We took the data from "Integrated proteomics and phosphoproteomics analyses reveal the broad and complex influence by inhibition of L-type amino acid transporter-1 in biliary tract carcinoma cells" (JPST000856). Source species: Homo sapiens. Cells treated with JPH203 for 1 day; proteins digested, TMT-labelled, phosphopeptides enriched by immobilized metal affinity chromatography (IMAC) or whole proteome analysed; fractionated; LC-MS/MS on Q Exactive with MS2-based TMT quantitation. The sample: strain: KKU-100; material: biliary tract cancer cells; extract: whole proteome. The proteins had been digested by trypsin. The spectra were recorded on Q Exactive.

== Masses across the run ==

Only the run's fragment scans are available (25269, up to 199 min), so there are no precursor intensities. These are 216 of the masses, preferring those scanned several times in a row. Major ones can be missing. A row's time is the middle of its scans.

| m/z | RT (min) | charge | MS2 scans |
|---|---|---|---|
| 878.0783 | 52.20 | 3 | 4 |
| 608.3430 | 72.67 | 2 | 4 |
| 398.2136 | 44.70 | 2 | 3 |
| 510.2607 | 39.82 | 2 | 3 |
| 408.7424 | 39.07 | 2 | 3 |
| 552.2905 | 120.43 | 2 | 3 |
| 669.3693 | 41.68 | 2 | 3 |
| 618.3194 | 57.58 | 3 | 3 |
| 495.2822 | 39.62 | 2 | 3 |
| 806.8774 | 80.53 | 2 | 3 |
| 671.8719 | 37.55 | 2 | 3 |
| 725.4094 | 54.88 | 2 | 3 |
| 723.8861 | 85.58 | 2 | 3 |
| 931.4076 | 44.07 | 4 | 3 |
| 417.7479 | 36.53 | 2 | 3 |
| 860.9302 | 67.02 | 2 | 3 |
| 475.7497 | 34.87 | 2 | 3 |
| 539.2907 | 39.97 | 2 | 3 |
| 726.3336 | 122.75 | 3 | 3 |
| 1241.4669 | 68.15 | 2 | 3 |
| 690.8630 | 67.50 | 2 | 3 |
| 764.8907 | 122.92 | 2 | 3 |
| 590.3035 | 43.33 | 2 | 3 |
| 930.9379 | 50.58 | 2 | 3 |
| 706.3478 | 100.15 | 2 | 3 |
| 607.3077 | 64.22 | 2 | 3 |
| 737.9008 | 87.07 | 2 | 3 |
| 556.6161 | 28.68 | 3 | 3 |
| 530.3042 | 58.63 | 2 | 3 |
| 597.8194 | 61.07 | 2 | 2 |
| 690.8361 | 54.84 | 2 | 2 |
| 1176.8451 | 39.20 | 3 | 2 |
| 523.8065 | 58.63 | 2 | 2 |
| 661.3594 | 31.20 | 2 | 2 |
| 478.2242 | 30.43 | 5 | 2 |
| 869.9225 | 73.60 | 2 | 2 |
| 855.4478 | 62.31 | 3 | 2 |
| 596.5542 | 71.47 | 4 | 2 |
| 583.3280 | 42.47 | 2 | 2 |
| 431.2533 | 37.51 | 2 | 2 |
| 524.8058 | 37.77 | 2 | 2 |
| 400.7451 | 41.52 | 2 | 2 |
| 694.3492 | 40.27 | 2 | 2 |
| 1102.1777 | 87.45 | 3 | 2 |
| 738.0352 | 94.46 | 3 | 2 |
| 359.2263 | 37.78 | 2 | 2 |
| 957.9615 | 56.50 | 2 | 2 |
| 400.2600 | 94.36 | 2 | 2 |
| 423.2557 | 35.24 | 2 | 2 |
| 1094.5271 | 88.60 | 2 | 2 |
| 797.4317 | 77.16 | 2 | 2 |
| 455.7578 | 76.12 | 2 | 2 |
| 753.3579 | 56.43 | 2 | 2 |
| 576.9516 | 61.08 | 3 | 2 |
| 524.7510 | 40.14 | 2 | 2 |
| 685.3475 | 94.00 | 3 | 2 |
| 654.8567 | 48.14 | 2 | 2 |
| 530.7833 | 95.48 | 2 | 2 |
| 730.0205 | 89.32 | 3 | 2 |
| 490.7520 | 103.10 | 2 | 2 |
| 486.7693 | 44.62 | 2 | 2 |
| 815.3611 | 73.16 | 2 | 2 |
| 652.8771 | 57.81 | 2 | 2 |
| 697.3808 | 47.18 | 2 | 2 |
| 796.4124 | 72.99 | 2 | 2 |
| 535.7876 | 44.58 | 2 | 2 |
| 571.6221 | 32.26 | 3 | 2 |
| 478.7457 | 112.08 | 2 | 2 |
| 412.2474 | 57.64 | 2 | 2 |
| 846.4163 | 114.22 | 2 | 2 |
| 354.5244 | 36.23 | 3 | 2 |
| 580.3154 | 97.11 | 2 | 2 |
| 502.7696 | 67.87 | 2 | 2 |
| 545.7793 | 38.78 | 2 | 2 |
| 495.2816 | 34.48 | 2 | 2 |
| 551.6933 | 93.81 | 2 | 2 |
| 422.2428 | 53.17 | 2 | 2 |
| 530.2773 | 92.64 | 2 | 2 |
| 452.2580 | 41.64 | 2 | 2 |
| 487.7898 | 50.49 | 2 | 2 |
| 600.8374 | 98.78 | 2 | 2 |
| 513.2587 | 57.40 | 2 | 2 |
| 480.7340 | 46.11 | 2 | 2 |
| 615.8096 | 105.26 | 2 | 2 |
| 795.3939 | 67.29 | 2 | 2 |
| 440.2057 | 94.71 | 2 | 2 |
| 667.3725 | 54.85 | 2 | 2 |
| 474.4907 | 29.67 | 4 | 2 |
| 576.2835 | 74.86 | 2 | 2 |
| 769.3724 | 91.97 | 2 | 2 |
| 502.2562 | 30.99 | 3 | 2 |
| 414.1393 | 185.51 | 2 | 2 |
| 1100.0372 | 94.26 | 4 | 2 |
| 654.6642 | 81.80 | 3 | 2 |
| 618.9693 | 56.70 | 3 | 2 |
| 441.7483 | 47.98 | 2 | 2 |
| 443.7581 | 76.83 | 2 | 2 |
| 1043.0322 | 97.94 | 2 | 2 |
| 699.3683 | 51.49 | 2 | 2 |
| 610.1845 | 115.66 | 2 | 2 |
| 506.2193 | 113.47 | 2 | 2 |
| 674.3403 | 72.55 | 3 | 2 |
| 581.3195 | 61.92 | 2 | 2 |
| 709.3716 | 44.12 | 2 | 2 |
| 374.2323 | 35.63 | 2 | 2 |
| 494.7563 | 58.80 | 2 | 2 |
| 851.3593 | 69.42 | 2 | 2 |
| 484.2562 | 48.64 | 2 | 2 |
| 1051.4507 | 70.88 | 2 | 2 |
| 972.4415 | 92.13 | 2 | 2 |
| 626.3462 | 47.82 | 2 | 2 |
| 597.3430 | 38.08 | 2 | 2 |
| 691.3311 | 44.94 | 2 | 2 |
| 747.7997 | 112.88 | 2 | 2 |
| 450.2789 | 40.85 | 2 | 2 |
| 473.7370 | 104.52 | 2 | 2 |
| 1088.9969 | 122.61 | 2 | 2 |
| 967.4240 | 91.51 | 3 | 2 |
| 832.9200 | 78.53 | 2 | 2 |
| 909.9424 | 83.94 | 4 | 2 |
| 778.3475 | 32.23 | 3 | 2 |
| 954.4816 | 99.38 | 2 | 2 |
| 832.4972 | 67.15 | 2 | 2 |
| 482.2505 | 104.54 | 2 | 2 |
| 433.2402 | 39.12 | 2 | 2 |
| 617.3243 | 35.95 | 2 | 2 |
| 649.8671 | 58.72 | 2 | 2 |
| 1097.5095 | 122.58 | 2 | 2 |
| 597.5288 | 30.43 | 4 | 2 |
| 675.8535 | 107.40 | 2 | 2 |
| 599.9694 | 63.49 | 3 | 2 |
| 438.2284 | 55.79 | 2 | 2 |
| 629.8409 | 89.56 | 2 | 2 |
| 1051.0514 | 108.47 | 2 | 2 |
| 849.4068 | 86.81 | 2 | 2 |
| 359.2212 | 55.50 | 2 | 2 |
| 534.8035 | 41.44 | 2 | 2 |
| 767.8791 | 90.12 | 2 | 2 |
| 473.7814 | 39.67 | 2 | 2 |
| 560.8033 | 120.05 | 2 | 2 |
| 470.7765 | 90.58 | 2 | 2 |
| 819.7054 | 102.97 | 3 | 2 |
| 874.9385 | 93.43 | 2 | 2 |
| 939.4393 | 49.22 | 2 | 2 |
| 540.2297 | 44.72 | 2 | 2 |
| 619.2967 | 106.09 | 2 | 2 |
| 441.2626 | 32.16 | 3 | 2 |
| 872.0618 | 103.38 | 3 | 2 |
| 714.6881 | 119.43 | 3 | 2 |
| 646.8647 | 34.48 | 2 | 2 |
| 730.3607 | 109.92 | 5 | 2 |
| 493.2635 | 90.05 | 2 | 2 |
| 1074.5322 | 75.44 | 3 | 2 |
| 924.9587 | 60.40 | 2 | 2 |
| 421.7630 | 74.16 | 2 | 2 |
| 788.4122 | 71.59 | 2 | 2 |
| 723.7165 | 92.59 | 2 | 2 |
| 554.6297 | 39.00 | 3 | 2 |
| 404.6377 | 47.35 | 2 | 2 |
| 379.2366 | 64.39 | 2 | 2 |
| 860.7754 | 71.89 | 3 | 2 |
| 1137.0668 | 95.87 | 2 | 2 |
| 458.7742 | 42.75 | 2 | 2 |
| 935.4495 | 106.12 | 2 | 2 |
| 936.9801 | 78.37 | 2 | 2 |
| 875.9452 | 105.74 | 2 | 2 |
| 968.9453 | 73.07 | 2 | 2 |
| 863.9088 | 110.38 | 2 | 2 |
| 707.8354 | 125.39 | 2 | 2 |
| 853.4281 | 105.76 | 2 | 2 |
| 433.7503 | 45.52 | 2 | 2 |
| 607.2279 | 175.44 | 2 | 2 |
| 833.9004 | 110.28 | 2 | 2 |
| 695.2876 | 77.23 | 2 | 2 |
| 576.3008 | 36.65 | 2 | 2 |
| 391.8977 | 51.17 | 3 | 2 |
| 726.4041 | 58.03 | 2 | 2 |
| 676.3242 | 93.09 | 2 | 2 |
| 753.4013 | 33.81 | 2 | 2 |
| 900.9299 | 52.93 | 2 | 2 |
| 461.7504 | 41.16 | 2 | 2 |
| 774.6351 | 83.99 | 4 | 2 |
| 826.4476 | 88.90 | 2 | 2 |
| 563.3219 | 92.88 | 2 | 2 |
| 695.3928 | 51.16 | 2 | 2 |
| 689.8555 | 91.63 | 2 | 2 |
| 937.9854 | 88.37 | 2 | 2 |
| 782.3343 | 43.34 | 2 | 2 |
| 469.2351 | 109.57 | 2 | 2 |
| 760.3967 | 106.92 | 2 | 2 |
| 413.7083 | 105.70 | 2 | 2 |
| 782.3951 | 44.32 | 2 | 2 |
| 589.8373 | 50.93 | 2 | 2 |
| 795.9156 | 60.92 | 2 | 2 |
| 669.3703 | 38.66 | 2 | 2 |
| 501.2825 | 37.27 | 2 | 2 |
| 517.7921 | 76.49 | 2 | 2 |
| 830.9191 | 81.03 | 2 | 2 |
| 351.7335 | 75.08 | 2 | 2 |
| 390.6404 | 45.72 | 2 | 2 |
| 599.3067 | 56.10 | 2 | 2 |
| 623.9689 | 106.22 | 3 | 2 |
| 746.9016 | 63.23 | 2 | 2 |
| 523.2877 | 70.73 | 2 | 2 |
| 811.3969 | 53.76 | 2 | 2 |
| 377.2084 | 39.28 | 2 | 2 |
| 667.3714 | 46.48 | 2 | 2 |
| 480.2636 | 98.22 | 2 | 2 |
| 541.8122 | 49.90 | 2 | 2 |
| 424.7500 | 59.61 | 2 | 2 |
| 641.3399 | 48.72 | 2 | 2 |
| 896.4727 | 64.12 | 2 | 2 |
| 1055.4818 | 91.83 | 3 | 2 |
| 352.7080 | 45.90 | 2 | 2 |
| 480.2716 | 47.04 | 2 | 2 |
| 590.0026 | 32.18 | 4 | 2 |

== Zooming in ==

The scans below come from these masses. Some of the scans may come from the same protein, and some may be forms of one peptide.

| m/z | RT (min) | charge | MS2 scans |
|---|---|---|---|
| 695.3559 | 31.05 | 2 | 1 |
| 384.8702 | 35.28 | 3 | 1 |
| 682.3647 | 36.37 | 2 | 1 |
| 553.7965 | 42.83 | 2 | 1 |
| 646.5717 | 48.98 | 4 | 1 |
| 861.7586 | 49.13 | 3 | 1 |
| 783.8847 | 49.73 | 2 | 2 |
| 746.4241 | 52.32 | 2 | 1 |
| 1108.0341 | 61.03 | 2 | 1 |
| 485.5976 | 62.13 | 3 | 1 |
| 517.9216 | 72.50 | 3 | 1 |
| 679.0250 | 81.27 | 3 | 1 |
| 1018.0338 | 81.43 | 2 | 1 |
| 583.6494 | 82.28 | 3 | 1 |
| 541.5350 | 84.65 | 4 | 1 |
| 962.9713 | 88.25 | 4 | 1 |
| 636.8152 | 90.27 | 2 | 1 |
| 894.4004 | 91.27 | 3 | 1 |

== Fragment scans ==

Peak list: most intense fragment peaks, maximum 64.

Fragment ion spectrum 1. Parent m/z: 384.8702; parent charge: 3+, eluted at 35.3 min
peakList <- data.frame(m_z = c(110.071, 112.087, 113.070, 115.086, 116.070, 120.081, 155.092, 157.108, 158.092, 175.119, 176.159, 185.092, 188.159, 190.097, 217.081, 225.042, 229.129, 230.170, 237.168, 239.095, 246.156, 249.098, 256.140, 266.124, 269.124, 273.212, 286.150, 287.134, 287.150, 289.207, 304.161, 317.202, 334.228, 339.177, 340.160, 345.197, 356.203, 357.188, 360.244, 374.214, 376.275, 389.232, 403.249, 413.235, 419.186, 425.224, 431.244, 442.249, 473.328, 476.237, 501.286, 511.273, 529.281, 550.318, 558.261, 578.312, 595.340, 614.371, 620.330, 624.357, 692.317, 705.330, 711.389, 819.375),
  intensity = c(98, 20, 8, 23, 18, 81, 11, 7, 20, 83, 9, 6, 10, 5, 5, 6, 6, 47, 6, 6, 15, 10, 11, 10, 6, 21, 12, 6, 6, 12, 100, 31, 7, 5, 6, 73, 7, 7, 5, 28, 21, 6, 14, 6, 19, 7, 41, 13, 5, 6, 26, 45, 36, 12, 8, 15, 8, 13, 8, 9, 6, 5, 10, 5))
Ranking:
* [+229.1629]-SNFRDER, confident, 99%
Peak identities:
112.09 Imm-R-NH3
120.08 Imm-F
157.11 y1-H2O+
158.09 y1-NH3+
175.12 y1+
230.17 cleaved tag
286.15 y2-H2O+
287.13 y2-NH3+
289.21 a1+
304.16 y2+
317.20 b1+
403.25 a2+
413.24 b2-H2O+
419.19 y3+
425.22 b5++
431.24 b2+
550.32 a3+
558.26 y4-NH3+
578.31 b3+
705.33 y5-NH3+
819.38 y6-NH3+
Probable second peptide in the scan: [+229.1629]-DPSIHQAR/3 at m/z 384.88, with y2+ 246.16, y3+ 374.21, b2+ 442.25, y4+ 511.27, b3+ 529.28, y5+ 624.36, y6+ 711.39

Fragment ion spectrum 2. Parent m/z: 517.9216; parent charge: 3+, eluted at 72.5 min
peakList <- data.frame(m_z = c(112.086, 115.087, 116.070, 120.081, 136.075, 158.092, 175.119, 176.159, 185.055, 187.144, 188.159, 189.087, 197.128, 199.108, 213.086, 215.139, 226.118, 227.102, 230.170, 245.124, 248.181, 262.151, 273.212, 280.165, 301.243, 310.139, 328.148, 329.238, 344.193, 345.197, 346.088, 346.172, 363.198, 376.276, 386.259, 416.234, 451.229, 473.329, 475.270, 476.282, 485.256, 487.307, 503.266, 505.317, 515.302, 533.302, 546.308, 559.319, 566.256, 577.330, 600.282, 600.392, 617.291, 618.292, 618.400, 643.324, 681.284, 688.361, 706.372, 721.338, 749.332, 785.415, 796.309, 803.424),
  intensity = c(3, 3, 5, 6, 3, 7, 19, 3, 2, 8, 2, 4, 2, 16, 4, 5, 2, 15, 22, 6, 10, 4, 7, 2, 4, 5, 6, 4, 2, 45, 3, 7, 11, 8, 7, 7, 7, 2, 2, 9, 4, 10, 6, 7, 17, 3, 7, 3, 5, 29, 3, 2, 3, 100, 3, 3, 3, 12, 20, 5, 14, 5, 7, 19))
Ranking:
* [+229.1629]-N[+0.9840]ASDMPETITSR, confident, 99%
Peak identities:
112.09 Imm-R-NH3
158.09 y1-NH3+
175.12 y1+
187.14 internal-TI-CO
189.09 internal-TS
197.13 internal-TI-H2O
199.11 internal-PE-CO
215.14 internal-TI
227.10 internal-PE
230.17 cleaved tag
245.12 y2-NH3+
262.15 y2+
280.17 y5-H2O++
310.14 internal-PET-H2O
328.15 internal-PET
345.20 b1+
346.17 y3-NH3+
363.20 y3+
416.23 b2+
475.27 a3+
476.28 y4+
485.26 b3-H2O+
503.27 b3+
559.32 y5-H2O+
577.33 y5+
600.28 b4-H2O+
618.29 b4+
688.36 y6-H2O+
706.37 y6+
721.34 a5+
749.33 b5+
785.42 y7-H2O+
803.42 y7+

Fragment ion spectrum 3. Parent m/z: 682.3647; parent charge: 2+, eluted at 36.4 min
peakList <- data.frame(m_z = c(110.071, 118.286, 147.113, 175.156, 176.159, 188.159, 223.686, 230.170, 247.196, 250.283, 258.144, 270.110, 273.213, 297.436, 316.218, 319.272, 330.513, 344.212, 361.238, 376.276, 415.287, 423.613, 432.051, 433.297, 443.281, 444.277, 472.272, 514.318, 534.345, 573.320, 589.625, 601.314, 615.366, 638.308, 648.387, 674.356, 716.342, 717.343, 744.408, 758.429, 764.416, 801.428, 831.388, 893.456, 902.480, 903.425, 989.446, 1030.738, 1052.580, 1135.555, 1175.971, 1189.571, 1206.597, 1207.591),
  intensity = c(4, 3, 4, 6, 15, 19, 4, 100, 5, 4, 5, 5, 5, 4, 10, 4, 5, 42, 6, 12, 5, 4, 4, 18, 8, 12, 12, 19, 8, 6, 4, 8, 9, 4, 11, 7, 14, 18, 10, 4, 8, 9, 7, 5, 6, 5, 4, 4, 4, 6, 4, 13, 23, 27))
Ranking:
* [+229.1629]-NQEDNTGK[+229.1629], confident, 99%
Peak identities:
230.17 cleaved tag
316.22 a1+
344.21 b1+
376.28 y1+
415.29 y2-H2O+
433.30 y2+
444.28 a2+
472.27 b2+
534.35 y3+
573.32 a3+
601.31 b3+
648.39 y4+
716.34 b4+

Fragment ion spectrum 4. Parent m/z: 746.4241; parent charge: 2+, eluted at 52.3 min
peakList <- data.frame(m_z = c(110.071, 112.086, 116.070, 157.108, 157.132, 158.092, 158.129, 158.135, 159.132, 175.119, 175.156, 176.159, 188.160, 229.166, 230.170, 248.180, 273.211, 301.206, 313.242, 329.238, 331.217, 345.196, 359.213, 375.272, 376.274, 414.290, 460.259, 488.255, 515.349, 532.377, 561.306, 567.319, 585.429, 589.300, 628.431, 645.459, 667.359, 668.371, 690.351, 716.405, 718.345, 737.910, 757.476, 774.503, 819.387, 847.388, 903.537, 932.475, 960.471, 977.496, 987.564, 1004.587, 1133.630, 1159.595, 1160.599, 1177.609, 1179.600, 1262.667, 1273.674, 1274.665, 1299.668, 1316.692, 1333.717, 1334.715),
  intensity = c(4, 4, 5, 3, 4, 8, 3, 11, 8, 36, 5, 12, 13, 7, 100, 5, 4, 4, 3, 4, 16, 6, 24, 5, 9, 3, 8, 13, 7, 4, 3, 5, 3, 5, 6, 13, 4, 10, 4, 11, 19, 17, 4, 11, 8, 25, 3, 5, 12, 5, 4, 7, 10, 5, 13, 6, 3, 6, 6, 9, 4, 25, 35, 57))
Ranking:
* [+229.1629]-EETEELK[+229.1629]R, confident, 99%
Peak identities:
112.09 Imm-R-NH3
157.11 y1-H2O+
158.09 y1-NH3+
175.12 y1+
230.17 cleaved tag
331.22 a1+
359.21 b1+
460.26 a2+
488.26 b2+
515.35 y2-NH3+
532.38 y2+
561.31 a3+
567.32 y7++
589.30 b3+
628.43 y3-NH3+
645.46 y3+
690.35 a4+
718.35 b4+
737.91 precursor-NH3++
757.48 y4-NH3+
774.50 y4+
819.39 a5+
847.39 b5+
903.54 y5+
932.48 a6+
960.47 b6+
987.56 y6-NH3+
1004.59 y6+
1133.63 y7+

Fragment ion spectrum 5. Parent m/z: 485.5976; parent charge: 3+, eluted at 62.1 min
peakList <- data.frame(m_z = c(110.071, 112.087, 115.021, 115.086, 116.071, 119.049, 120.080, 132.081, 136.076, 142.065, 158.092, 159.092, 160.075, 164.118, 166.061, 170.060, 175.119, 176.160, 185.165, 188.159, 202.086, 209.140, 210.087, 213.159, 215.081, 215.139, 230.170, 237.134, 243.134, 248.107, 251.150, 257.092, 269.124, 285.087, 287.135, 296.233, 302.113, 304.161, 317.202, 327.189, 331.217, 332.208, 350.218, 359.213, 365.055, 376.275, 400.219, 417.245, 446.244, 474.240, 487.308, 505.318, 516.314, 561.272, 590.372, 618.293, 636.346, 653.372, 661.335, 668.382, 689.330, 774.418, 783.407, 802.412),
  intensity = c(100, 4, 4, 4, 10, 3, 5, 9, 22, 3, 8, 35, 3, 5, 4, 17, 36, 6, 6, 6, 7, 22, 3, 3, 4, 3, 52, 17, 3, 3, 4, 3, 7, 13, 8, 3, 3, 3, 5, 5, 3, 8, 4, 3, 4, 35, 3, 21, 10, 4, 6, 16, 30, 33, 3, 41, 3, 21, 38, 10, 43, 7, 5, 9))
Ranking:
* [+229.1629]-SEDGAIHVIER, confident, 99%
Peak identities:
110.07 Imm-H
112.09 Imm-R-NH3
158.09 y1-NH3+
175.12 y1+
185.17 internal-VI-CO
209.14 internal-HV-CO
213.16 internal-VI
215.14 internal-IE-CO
230.17 cleaved tag
237.13 internal-HV
243.13 internal-IE
251.15 internal-IH
287.14 y2-NH3+
304.16 y2+
317.20 b1+
327.19 y5++
350.22 internal-IHV
400.22 y3-NH3+
417.25 y3+
446.24 b2+
516.31 y4+
561.27 b3+
618.29 b4+
636.35 y5-NH3+
653.37 y5+
661.34 a5+
689.33 b5+
774.42 a6+
802.41 b6+

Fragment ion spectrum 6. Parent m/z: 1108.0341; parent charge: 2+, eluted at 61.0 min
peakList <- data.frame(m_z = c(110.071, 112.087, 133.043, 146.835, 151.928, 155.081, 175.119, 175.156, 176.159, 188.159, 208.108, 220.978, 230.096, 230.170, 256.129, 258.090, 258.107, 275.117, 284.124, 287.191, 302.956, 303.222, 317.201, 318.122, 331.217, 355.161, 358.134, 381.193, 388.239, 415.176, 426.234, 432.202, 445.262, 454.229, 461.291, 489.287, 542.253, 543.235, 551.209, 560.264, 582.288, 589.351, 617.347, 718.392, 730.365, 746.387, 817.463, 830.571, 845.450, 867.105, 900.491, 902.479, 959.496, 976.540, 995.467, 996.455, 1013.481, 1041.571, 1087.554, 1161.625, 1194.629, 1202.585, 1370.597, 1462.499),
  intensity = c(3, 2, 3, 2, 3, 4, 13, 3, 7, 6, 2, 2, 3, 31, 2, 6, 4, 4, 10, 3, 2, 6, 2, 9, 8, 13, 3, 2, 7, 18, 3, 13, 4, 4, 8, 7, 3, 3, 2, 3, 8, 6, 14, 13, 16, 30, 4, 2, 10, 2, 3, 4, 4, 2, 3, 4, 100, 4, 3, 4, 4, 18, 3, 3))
Ranking:
* [+229.1629]-TGTQEVGGQDPGEAVQPC[+57.0215]R, confident, 99%
Peak identities:
112.09 Imm-R-NH3
133.04 Imm-C(cam)
155.08 internal-PG
175.12 y1+
230.10 internal-PC[+57.0215]-CO
230.17 cleaved tag
258.09 internal-PC[+57.0215]
258.11 internal-QE
284.12 internal-PGE
303.22 a1+
318.12 y2-NH3+
331.22 b1+
355.16 internal-PGEA
358.13 internal-GGQD
388.24 b2+
415.18 y3-NH3+
432.20 y3+
454.23 internal-PGEAV
461.29 a3+
489.29 b3+
542.25 y4-H2O+
543.24 y4-NH3+
560.26 y4+
582.29 internal-PGEAVQ
589.35 a4+
617.35 b4+
718.39 a5+
730.37 y6+
746.39 b5+
817.46 a6+
845.45 b6+
902.48 b7+
959.50 b8+
995.47 y9-H2O+
996.46 y9-NH3+
1013.48 y9+
1087.55 b9+
1202.59 b10+
1370.60 y13+

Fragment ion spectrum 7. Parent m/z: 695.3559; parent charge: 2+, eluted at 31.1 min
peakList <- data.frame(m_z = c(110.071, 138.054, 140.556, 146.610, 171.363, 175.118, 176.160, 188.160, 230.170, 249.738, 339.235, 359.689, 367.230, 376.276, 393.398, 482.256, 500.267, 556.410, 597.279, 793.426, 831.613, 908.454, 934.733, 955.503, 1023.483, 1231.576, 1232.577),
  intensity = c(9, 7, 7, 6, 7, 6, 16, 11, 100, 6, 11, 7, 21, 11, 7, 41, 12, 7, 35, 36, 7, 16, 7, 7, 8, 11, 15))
Ranking:
* [+229.1629]-HDN[+0.9840]EGSGSK[+229.1629], confident, 98%
Peak identities:
110.07 Imm-H
230.17 cleaved tag
339.24 a1+
367.23 b1+
376.28 y1+
482.26 b2+
597.28 b3+
793.43 y6+
908.45 y7+
1023.48 y8+

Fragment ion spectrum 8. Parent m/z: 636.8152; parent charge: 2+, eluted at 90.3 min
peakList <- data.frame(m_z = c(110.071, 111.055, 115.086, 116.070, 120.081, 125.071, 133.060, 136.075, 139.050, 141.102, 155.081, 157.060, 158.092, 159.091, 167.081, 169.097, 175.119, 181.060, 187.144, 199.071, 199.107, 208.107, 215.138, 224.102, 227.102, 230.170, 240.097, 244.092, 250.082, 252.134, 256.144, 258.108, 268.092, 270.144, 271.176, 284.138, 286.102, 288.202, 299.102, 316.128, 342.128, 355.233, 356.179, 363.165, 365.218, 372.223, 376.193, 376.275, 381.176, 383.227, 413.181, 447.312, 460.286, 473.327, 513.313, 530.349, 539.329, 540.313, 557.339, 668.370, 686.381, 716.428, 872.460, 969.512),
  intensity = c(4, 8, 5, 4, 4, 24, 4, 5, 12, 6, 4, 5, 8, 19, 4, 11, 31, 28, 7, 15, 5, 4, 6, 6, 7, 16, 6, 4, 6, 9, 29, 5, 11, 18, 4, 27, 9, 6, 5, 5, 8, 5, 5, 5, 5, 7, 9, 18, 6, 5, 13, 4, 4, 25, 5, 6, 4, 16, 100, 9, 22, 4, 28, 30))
Ranking:
* [+42.0106]-SSSPWEPATLR, confident, 99%
Peak identities:
141.10 internal-PA-CO
158.09 y1-NH3+
159.09 Imm-W
169.10 internal-PA
175.12 y1+
187.14 internal-TL-CO
199.07 b2-H2O+
199.11 internal-EP-CO
215.14 internal-TL
227.10 internal-EP
252.13 internal-PAT-H2O
256.14 internal-PW-CO
270.14 internal-PAT
271.18 y2-NH3+
284.14 internal-PW
286.10 b3-H2O+
288.20 y2+
316.13 internal-WE
372.22 y3-NH3+
383.23 internal-PATL
413.18 internal-PWE
460.29 y4+
539.33 y5-H2O+
540.31 y5-NH3+
557.34 y5+
668.37 y6-H2O+
686.38 y6+
872.46 y7+
969.51 y8+

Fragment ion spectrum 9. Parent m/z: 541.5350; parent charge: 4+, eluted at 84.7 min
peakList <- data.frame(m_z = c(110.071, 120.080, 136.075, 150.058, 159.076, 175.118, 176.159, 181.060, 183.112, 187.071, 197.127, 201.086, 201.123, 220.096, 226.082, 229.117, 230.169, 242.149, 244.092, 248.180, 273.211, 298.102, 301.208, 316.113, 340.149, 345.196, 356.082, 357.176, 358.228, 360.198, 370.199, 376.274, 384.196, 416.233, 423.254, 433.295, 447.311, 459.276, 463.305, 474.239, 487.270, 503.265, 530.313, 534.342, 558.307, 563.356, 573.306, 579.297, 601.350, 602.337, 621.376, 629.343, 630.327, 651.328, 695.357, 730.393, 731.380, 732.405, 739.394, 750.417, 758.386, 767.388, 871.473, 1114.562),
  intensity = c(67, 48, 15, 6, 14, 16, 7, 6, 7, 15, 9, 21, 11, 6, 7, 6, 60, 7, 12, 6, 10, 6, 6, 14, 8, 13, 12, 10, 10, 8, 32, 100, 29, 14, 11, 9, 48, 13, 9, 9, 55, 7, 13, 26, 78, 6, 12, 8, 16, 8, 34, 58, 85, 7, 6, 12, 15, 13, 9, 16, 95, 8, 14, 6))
Ranking:
* [+229.1629]-AGEAAELQDAEVESSAK[+229.1629], confident, 99%
Peak identities:
159.08 internal-SA
187.07 internal-GE
201.09 internal-EA
201.12 internal-EV-CO
229.12 internal-EV
230.17 cleaved tag
242.15 internal-LQ
244.09 internal-QD
273.21 a1+
298.10 internal-DAE-H2O
301.21 b1+
316.11 internal-DAE
357.18 internal-LQD
358.23 b2+
376.27 y1+
447.31 y2+
459.28 a3+
487.27 b3+
530.31 a4+
534.34 y3+
558.31 b4+
601.35 a5+
621.38 y4+
629.34 b5+
730.39 a6+
732.41 y5-H2O+
750.42 y5+
758.39 b6+
871.47 b7+
1114.56 b9+

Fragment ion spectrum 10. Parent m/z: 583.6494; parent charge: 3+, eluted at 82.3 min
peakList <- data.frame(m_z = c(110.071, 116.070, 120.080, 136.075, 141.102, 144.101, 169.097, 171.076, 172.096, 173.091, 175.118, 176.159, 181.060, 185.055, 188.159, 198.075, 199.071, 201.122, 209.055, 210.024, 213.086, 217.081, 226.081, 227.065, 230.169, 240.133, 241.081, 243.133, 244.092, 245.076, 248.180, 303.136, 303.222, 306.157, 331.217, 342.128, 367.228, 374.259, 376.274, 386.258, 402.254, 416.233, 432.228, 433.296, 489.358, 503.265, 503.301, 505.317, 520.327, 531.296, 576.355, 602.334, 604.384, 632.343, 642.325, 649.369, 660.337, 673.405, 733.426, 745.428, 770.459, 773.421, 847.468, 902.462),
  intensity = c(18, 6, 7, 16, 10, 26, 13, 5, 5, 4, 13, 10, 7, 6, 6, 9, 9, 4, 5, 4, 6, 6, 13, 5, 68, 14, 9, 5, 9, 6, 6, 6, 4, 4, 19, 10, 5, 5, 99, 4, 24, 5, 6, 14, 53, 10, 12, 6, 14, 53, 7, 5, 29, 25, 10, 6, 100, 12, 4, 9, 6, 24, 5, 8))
Ranking:
* [+229.1629]-TAEELENEDLK[+229.1629], confident, 99%
Peak identities:
217.08 internal-ED-CO
226.08 internal-EN-H2O
227.07 internal-ED-H2O
230.17 cleaved tag
243.13 internal-EL
244.09 internal-EN
245.08 internal-ED
303.22 a1+
331.22 b1+
374.26 a2+
376.27 y1+
402.25 b2+
489.36 y2+
503.30 a3+
531.30 b3+
604.38 y3+
632.34 a4+
642.33 b4-H2O+
660.34 b4+
733.43 y4+
745.43 a5+
773.42 b5+
847.47 y5+
902.46 b6+

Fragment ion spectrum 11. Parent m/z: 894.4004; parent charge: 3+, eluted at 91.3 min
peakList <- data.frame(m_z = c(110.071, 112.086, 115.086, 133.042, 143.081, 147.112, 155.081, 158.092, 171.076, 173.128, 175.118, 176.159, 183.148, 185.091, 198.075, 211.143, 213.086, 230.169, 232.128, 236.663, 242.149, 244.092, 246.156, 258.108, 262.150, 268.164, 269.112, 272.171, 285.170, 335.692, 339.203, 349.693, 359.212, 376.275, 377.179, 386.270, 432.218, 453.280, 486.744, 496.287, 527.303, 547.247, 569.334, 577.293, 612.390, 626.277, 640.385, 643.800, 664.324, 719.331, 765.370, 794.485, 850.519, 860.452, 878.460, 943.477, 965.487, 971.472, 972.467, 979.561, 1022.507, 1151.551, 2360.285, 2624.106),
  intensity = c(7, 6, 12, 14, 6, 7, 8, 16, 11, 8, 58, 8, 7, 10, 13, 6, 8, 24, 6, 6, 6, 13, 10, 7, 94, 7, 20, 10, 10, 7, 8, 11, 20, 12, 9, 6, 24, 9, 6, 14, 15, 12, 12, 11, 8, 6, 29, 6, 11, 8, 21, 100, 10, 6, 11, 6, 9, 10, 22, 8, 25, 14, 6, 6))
Ranking:
* [+229.1629]-RNS[+79.9663]EGSELSC[+57.0215]TEGSLTSSLDSR, probable, 90%
Peak identities:
112.09 Imm-R-NH3
133.04 Imm-C(cam)
158.09 y1-NH3+
175.12 y1+
230.17 cleaved tag
242.15 b2-NH3++
262.15 y2+
285.17 b3-H3PO4++
349.69 b4-H3PO4++
377.18 y3+
386.27 b1+
569.33 b3-H3PO4+
577.29 y5+
626.28 b9-H2O++
664.32 y6+
765.37 y7+
860.45 y8-H2O+
878.46 y8+
965.49 y9+
971.47 b7-H3PO4+
1022.51 y10+
1151.55 y11+

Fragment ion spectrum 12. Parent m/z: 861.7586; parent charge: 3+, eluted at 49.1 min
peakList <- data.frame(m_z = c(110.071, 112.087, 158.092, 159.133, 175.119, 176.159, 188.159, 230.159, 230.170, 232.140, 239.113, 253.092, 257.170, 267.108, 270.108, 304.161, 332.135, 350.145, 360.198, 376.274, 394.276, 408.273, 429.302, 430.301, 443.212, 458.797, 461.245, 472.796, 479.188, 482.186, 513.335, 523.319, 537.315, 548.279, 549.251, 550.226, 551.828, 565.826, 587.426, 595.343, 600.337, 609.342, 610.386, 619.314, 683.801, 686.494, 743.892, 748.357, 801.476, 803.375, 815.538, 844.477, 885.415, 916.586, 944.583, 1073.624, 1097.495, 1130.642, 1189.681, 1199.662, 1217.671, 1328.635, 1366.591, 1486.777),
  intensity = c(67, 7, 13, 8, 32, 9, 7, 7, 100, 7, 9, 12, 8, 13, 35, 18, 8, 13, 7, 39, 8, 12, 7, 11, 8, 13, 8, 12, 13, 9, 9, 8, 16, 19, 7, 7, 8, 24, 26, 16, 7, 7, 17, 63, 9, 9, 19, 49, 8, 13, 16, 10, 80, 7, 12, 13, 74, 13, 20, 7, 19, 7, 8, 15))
Ranking:
* [+229.1629]-K[+229.1629]VEEEGSPGDPDHEASTQGR, confident, 99%
Peak identities:
110.07 Imm-H
112.09 Imm-R-NH3
158.09 y1-NH3+
175.12 y1+
230.17 cleaved tag
232.14 y2+
239.11 internal-HE-CO
253.09 internal-DH
267.11 internal-HE
270.11 internal-PGD
350.15 internal-PDH
360.20 y3+
408.27 b3++
443.21 y8++
461.25 y4+
472.80 b4++
479.19 internal-PDHE
482.19 internal-PGDPD
537.32 b5++
548.28 y5+
549.25 y10++
550.23 internal-PDHEA
565.83 b6++
587.43 b1+
600.34 b7-H2O++
609.34 b7++
619.31 y6+
683.80 y13++
686.49 b2+
743.89 b10++
748.36 y7+
815.54 b3+
885.42 y8+
916.59 a4+
944.58 b4+
1073.62 b5+
1097.50 y10+
1130.64 b6+
1189.68 a7+
1199.66 b7-H2O+
1217.67 b7+
1366.59 y13+
1486.78 b10+

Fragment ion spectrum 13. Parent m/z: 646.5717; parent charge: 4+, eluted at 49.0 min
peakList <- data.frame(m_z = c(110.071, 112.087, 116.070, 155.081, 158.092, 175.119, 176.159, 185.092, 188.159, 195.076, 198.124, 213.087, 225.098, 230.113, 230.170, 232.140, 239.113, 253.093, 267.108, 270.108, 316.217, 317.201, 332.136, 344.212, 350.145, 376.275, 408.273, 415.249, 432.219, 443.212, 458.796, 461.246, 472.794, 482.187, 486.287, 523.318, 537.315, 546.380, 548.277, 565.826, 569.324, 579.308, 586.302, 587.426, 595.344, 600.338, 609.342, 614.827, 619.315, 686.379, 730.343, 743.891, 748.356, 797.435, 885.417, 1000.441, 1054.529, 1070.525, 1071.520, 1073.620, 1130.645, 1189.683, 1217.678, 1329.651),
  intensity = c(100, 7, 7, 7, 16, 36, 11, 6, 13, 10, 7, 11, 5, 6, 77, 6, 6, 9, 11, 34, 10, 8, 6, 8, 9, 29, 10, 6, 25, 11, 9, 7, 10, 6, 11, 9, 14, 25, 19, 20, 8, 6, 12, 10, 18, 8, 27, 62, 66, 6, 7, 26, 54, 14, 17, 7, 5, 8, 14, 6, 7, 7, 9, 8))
The same neutral mass as scan 12, in a different charge state and at about the same time. Recurring here: that scan's y1+, y2+, y4+, y5+, y6+, y7+, y8+ and y8++.
Ranking:
* [+229.1629]-K[+229.1629]VEEEGSPGDPDHEASTQGR, confident, 99%
Peak identities:
110.07 Imm-H
112.09 Imm-R-NH3
155.08 internal-PG
158.09 y1-NH3+
175.12 y1+
185.09 internal-SP
213.09 internal-DP
225.10 internal-DH-CO
230.11 internal-TQ
230.17 cleaved tag
232.14 y2+
239.11 internal-HE-CO
253.09 internal-DH
267.11 internal-HE
270.11 internal-PGD
350.15 internal-PDH
408.27 b3++
443.21 y8++
461.25 y4+
472.79 b4++
482.19 internal-PGDPD
537.32 b5++
548.28 y5+
565.83 b6++
587.43 b1+
600.34 b7-H2O++
609.34 b7++
619.32 y6+
686.38 b9++
730.34 y7-H2O+
743.89 b10++
748.36 y7+
885.42 y8+
1000.44 y9+
1073.62 b5+
1130.65 b6+
1189.68 a7+
1217.68 b7+

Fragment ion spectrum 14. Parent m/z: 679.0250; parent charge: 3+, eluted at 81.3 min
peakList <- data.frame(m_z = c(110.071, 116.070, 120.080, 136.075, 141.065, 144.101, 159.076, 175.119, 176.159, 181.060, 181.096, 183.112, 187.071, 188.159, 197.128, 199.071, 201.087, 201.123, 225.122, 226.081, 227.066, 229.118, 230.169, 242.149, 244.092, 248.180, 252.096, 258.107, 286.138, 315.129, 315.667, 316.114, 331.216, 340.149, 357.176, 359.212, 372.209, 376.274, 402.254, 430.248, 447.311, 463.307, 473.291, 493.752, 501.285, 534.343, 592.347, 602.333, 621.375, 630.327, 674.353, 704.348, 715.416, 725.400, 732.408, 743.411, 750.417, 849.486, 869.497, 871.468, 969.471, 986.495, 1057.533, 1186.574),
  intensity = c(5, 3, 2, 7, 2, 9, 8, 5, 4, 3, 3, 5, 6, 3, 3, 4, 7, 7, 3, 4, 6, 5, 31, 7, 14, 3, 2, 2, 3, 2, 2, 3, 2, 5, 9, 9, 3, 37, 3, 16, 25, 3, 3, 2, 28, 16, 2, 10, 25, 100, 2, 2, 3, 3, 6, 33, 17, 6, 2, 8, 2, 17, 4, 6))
Against scan 9, the neutral mass is about 128.06 Da lighter. Recurring here: that scan's y1+, y2+, y3+, y4+ and y5+. Moved by the same mass: scan 9's b3+ to 359.21 (b1+ here), b4+ to 430.25 (b2+ here), b5+ to 501.29 (b3+ here), b6+ to 630.33 (b4+ here), b7+ to 743.41 (b5+ here).
Ranking:
* [+229.1629]-EAAELQDAEVESSAK[+229.1629], confident, 99%
Peak identities:
141.07 internal-SA-H2O
159.08 internal-SA
187.07 internal-DA
201.09 internal-AE
201.12 internal-EV-CO
229.12 internal-EV
230.17 cleaved tag
242.15 internal-LQ
244.09 internal-QD
315.13 internal-QDA
316.11 internal-DAE
331.22 a1+
357.18 internal-LQD
359.21 b1+
376.27 y1+
402.25 a2+
430.25 b2+
447.31 y2+
473.29 a3+
501.29 b3+
534.34 y3+
602.33 a4+
621.38 y4+
630.33 b4+
715.42 a5+
725.40 b5-H2O+
732.41 y5-H2O+
743.41 b5+
750.42 y5+
849.49 y6+
871.47 b6+
969.47 b7-NH3+
986.50 b7+
1057.53 b8+
1186.57 b9+

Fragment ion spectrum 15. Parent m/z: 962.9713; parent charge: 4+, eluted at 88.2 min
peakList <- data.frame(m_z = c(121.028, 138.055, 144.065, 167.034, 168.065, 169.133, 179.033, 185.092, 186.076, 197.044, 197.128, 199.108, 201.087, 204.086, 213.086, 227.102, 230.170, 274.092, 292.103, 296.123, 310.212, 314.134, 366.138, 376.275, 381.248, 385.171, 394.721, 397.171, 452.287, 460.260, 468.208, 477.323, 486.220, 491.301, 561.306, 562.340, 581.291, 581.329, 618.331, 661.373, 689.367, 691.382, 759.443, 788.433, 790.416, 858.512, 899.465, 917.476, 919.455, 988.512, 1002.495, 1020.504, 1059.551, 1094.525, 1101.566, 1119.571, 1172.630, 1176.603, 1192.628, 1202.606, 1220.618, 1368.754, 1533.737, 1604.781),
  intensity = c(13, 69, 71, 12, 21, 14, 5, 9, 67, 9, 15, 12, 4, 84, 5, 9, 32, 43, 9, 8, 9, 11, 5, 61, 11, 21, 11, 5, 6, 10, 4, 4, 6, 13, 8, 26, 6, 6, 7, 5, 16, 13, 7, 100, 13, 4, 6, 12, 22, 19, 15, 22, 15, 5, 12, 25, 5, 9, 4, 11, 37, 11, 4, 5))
Ranking: unassigned

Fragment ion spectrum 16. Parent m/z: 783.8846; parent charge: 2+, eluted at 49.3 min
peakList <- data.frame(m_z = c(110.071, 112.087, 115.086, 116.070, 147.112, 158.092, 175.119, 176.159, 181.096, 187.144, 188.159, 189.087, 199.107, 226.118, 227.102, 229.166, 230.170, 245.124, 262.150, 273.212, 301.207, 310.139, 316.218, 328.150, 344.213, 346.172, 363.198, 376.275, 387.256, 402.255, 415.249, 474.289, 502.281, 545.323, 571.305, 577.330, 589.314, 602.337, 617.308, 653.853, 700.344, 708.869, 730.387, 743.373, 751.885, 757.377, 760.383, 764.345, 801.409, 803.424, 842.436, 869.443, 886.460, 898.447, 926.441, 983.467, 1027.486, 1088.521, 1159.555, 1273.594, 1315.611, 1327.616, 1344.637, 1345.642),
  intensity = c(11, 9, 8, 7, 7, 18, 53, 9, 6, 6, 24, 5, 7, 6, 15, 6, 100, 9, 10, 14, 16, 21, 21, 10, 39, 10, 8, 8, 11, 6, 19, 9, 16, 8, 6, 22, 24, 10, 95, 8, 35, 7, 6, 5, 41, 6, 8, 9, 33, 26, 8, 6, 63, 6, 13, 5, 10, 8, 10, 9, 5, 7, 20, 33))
Compared with scan 2, this peptide measures about 15.01 Da heavier. Recurring here: scan 2's y1+, y2+, y3+, y5+ and y7+. Shifted by that mass: scan 2's b5+ to 764.35.
Ranking:
* [+229.1629]-NASDM[+15.9949]PETITSR, confident, 99%
Peak identities:
112.09 Imm-R-NH3
158.09 y1-NH3+
175.12 y1+
230.17 cleaved tag
245.12 y2-NH3+
262.15 y2+
310.14 internal-PET-H2O
316.22 a1+
328.15 internal-PET
344.21 b1+
346.17 y3-NH3+
363.20 y3+
387.26 a2+
415.25 b2+
474.29 a3+
502.28 b3+
577.33 y5+
589.31 a4+
617.31 b4+
700.34 b5-CH4SO+
751.89 precursor-CH4SO++
764.35 b5+
803.42 y7+
886.46 y8-CH4SO+
926.44 b7-CH4SO+
1027.49 b8-CH4SO+
1088.52 y10-CH4SO+
1159.56 y11-CH4SO+

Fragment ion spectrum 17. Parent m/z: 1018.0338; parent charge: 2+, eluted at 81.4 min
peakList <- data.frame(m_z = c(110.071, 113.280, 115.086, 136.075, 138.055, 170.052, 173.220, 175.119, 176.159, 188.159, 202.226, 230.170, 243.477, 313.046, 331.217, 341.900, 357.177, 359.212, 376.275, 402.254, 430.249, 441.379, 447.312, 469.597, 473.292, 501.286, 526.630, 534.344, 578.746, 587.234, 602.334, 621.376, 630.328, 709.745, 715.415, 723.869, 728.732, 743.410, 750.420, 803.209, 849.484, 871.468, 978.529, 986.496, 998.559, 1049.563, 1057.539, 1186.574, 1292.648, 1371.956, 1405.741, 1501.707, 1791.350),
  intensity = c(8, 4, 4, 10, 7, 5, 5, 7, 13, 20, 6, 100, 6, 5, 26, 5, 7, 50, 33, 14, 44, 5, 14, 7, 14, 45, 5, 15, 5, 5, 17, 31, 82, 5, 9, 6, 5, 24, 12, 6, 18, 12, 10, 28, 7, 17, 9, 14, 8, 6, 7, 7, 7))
The same neutral mass as scan 14, in a different charge state and at about the same time. The peaks in common include that scan's b8+, b9+, y1+, y2+, y3+, y4+, y5+ and y6+.
Ranking:
* [+229.1629]-EAAELQDAEVESSAK[+229.1629], confident, 99%
Peak identities:
230.17 cleaved tag
331.22 a1+
357.18 internal-LQD
359.21 b1+
376.28 y1+
402.25 a2+
430.25 b2+
447.31 y2+
473.29 a3+
501.29 b3+
534.34 y3+
602.33 a4+
621.38 y4+
630.33 b4+
715.42 a5+
743.41 b5+
750.42 y5+
849.48 y6+
871.47 b6+
978.53 y7+
986.50 b7+
1049.56 y8+
1057.54 b8+
1186.57 b9+
1292.65 y10+
1405.74 y11+
1501.71 b12+

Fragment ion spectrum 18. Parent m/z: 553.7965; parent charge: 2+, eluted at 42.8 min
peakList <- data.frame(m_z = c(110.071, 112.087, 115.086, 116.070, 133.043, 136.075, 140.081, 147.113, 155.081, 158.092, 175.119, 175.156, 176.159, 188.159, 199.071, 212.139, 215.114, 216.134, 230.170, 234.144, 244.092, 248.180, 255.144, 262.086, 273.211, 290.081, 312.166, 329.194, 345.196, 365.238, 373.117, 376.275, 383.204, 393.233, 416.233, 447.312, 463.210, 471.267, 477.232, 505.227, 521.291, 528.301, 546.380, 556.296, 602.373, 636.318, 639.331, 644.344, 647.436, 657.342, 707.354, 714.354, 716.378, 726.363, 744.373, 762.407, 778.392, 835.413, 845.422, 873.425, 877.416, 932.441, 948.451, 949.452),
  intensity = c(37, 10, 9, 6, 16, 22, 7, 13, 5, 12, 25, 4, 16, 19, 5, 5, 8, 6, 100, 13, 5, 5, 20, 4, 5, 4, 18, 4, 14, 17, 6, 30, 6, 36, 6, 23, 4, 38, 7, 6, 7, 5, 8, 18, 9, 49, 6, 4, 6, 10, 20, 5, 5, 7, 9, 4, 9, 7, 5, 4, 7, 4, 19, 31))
Ranking:
* [+229.1629]-YQDAAGPR, probable, 90%
Peak identities:
112.09 Imm-R-NH3
136.08 Imm-Y
158.09 y1-NH3+
175.12 y1+
230.17 cleaved tag
255.14 y2-NH3+
312.17 y3-NH3+
329.19 y3+
365.24 a1+
383.20 y4-NH3+
393.23 b1+
471.27 y5+
521.29 b2+
636.32 b3+
707.35 b4+
714.35 y7+
778.39 b5+
835.41 b6+

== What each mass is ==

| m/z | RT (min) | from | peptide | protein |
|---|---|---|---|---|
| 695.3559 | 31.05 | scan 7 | [+229.1629]-HDN[+0.9840]EGSGSK[+229.1629] | XRCC6 |
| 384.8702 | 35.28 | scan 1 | [+229.1629]-SNFRDER | FNDC3A |
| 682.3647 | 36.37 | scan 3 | [+229.1629]-NQEDNTGK[+229.1629] | LIG1 |
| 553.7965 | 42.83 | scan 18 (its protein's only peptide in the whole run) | [+229.1629]-YQDAAGPR | SCAND1 (rests on one peptide) |
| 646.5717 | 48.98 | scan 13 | [+229.1629]-K[+229.1629]VEEEGSPGDPDHEASTQGR | OGFR |
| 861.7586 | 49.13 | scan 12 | [+229.1629]-K[+229.1629]VEEEGSPGDPDHEASTQGR | OGFR |
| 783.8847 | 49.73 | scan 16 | [+229.1629]-NASDM[+15.9949]PETITSR | HM13 |
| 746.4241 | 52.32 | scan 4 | [+229.1629]-EETEELK[+229.1629]R | XRCC6 |
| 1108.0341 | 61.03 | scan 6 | [+229.1629]-TGTQEVGGQDPGEAVQPC[+57.0215]R | OGFR |
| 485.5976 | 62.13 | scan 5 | [+229.1629]-SEDGAIHVIER | SEC14L1 |
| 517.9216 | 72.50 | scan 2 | [+229.1629]-N[+0.9840]ASDMPETITSR | HM13 |
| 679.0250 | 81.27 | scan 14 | [+229.1629]-EAAELQDAEVESSAK[+229.1629] | OGFR |
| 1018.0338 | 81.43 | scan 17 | [+229.1629]-EAAELQDAEVESSAK[+229.1629] | OGFR |
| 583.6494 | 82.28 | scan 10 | [+229.1629]-TAEELENEDLK[+229.1629] | SEC14L1 |
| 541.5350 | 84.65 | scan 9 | [+229.1629]-AGEAAELQDAEVESSAK[+229.1629] | OGFR |
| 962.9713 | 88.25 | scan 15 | no label | - |
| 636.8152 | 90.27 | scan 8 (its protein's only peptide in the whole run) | [+42.0106]-SSSPWEPATLR | SCP2 (rests on one peptide) |
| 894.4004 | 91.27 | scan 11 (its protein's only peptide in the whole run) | [+229.1629]-RNS[+79.9663]EGSELSC[+57.0215]TEGSLTSSLDSR | ARHGAP21 (rests on one peptide) |

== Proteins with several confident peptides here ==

- Scans 4 and 7: 2 peptides of X-ray repair cross-complementing protein 6 (XRCC6, P12956). These scans cover residues 332-339 and 545-553 of its 609 residues.
- Scans 5 and 10: 2 peptides of SEC14-like protein 1 (SEC14L1, Q92503). These scans cover residues 47-57 and 508-518 of its 715 residues.
- Scans 6, 9, 12, 13, 14 and 17: 4 peptides of Opioid growth factor receptor (OGFR, Q9NZT2). These scans cover residues 309-328, 426-444 and 657-673 of its 677 residues.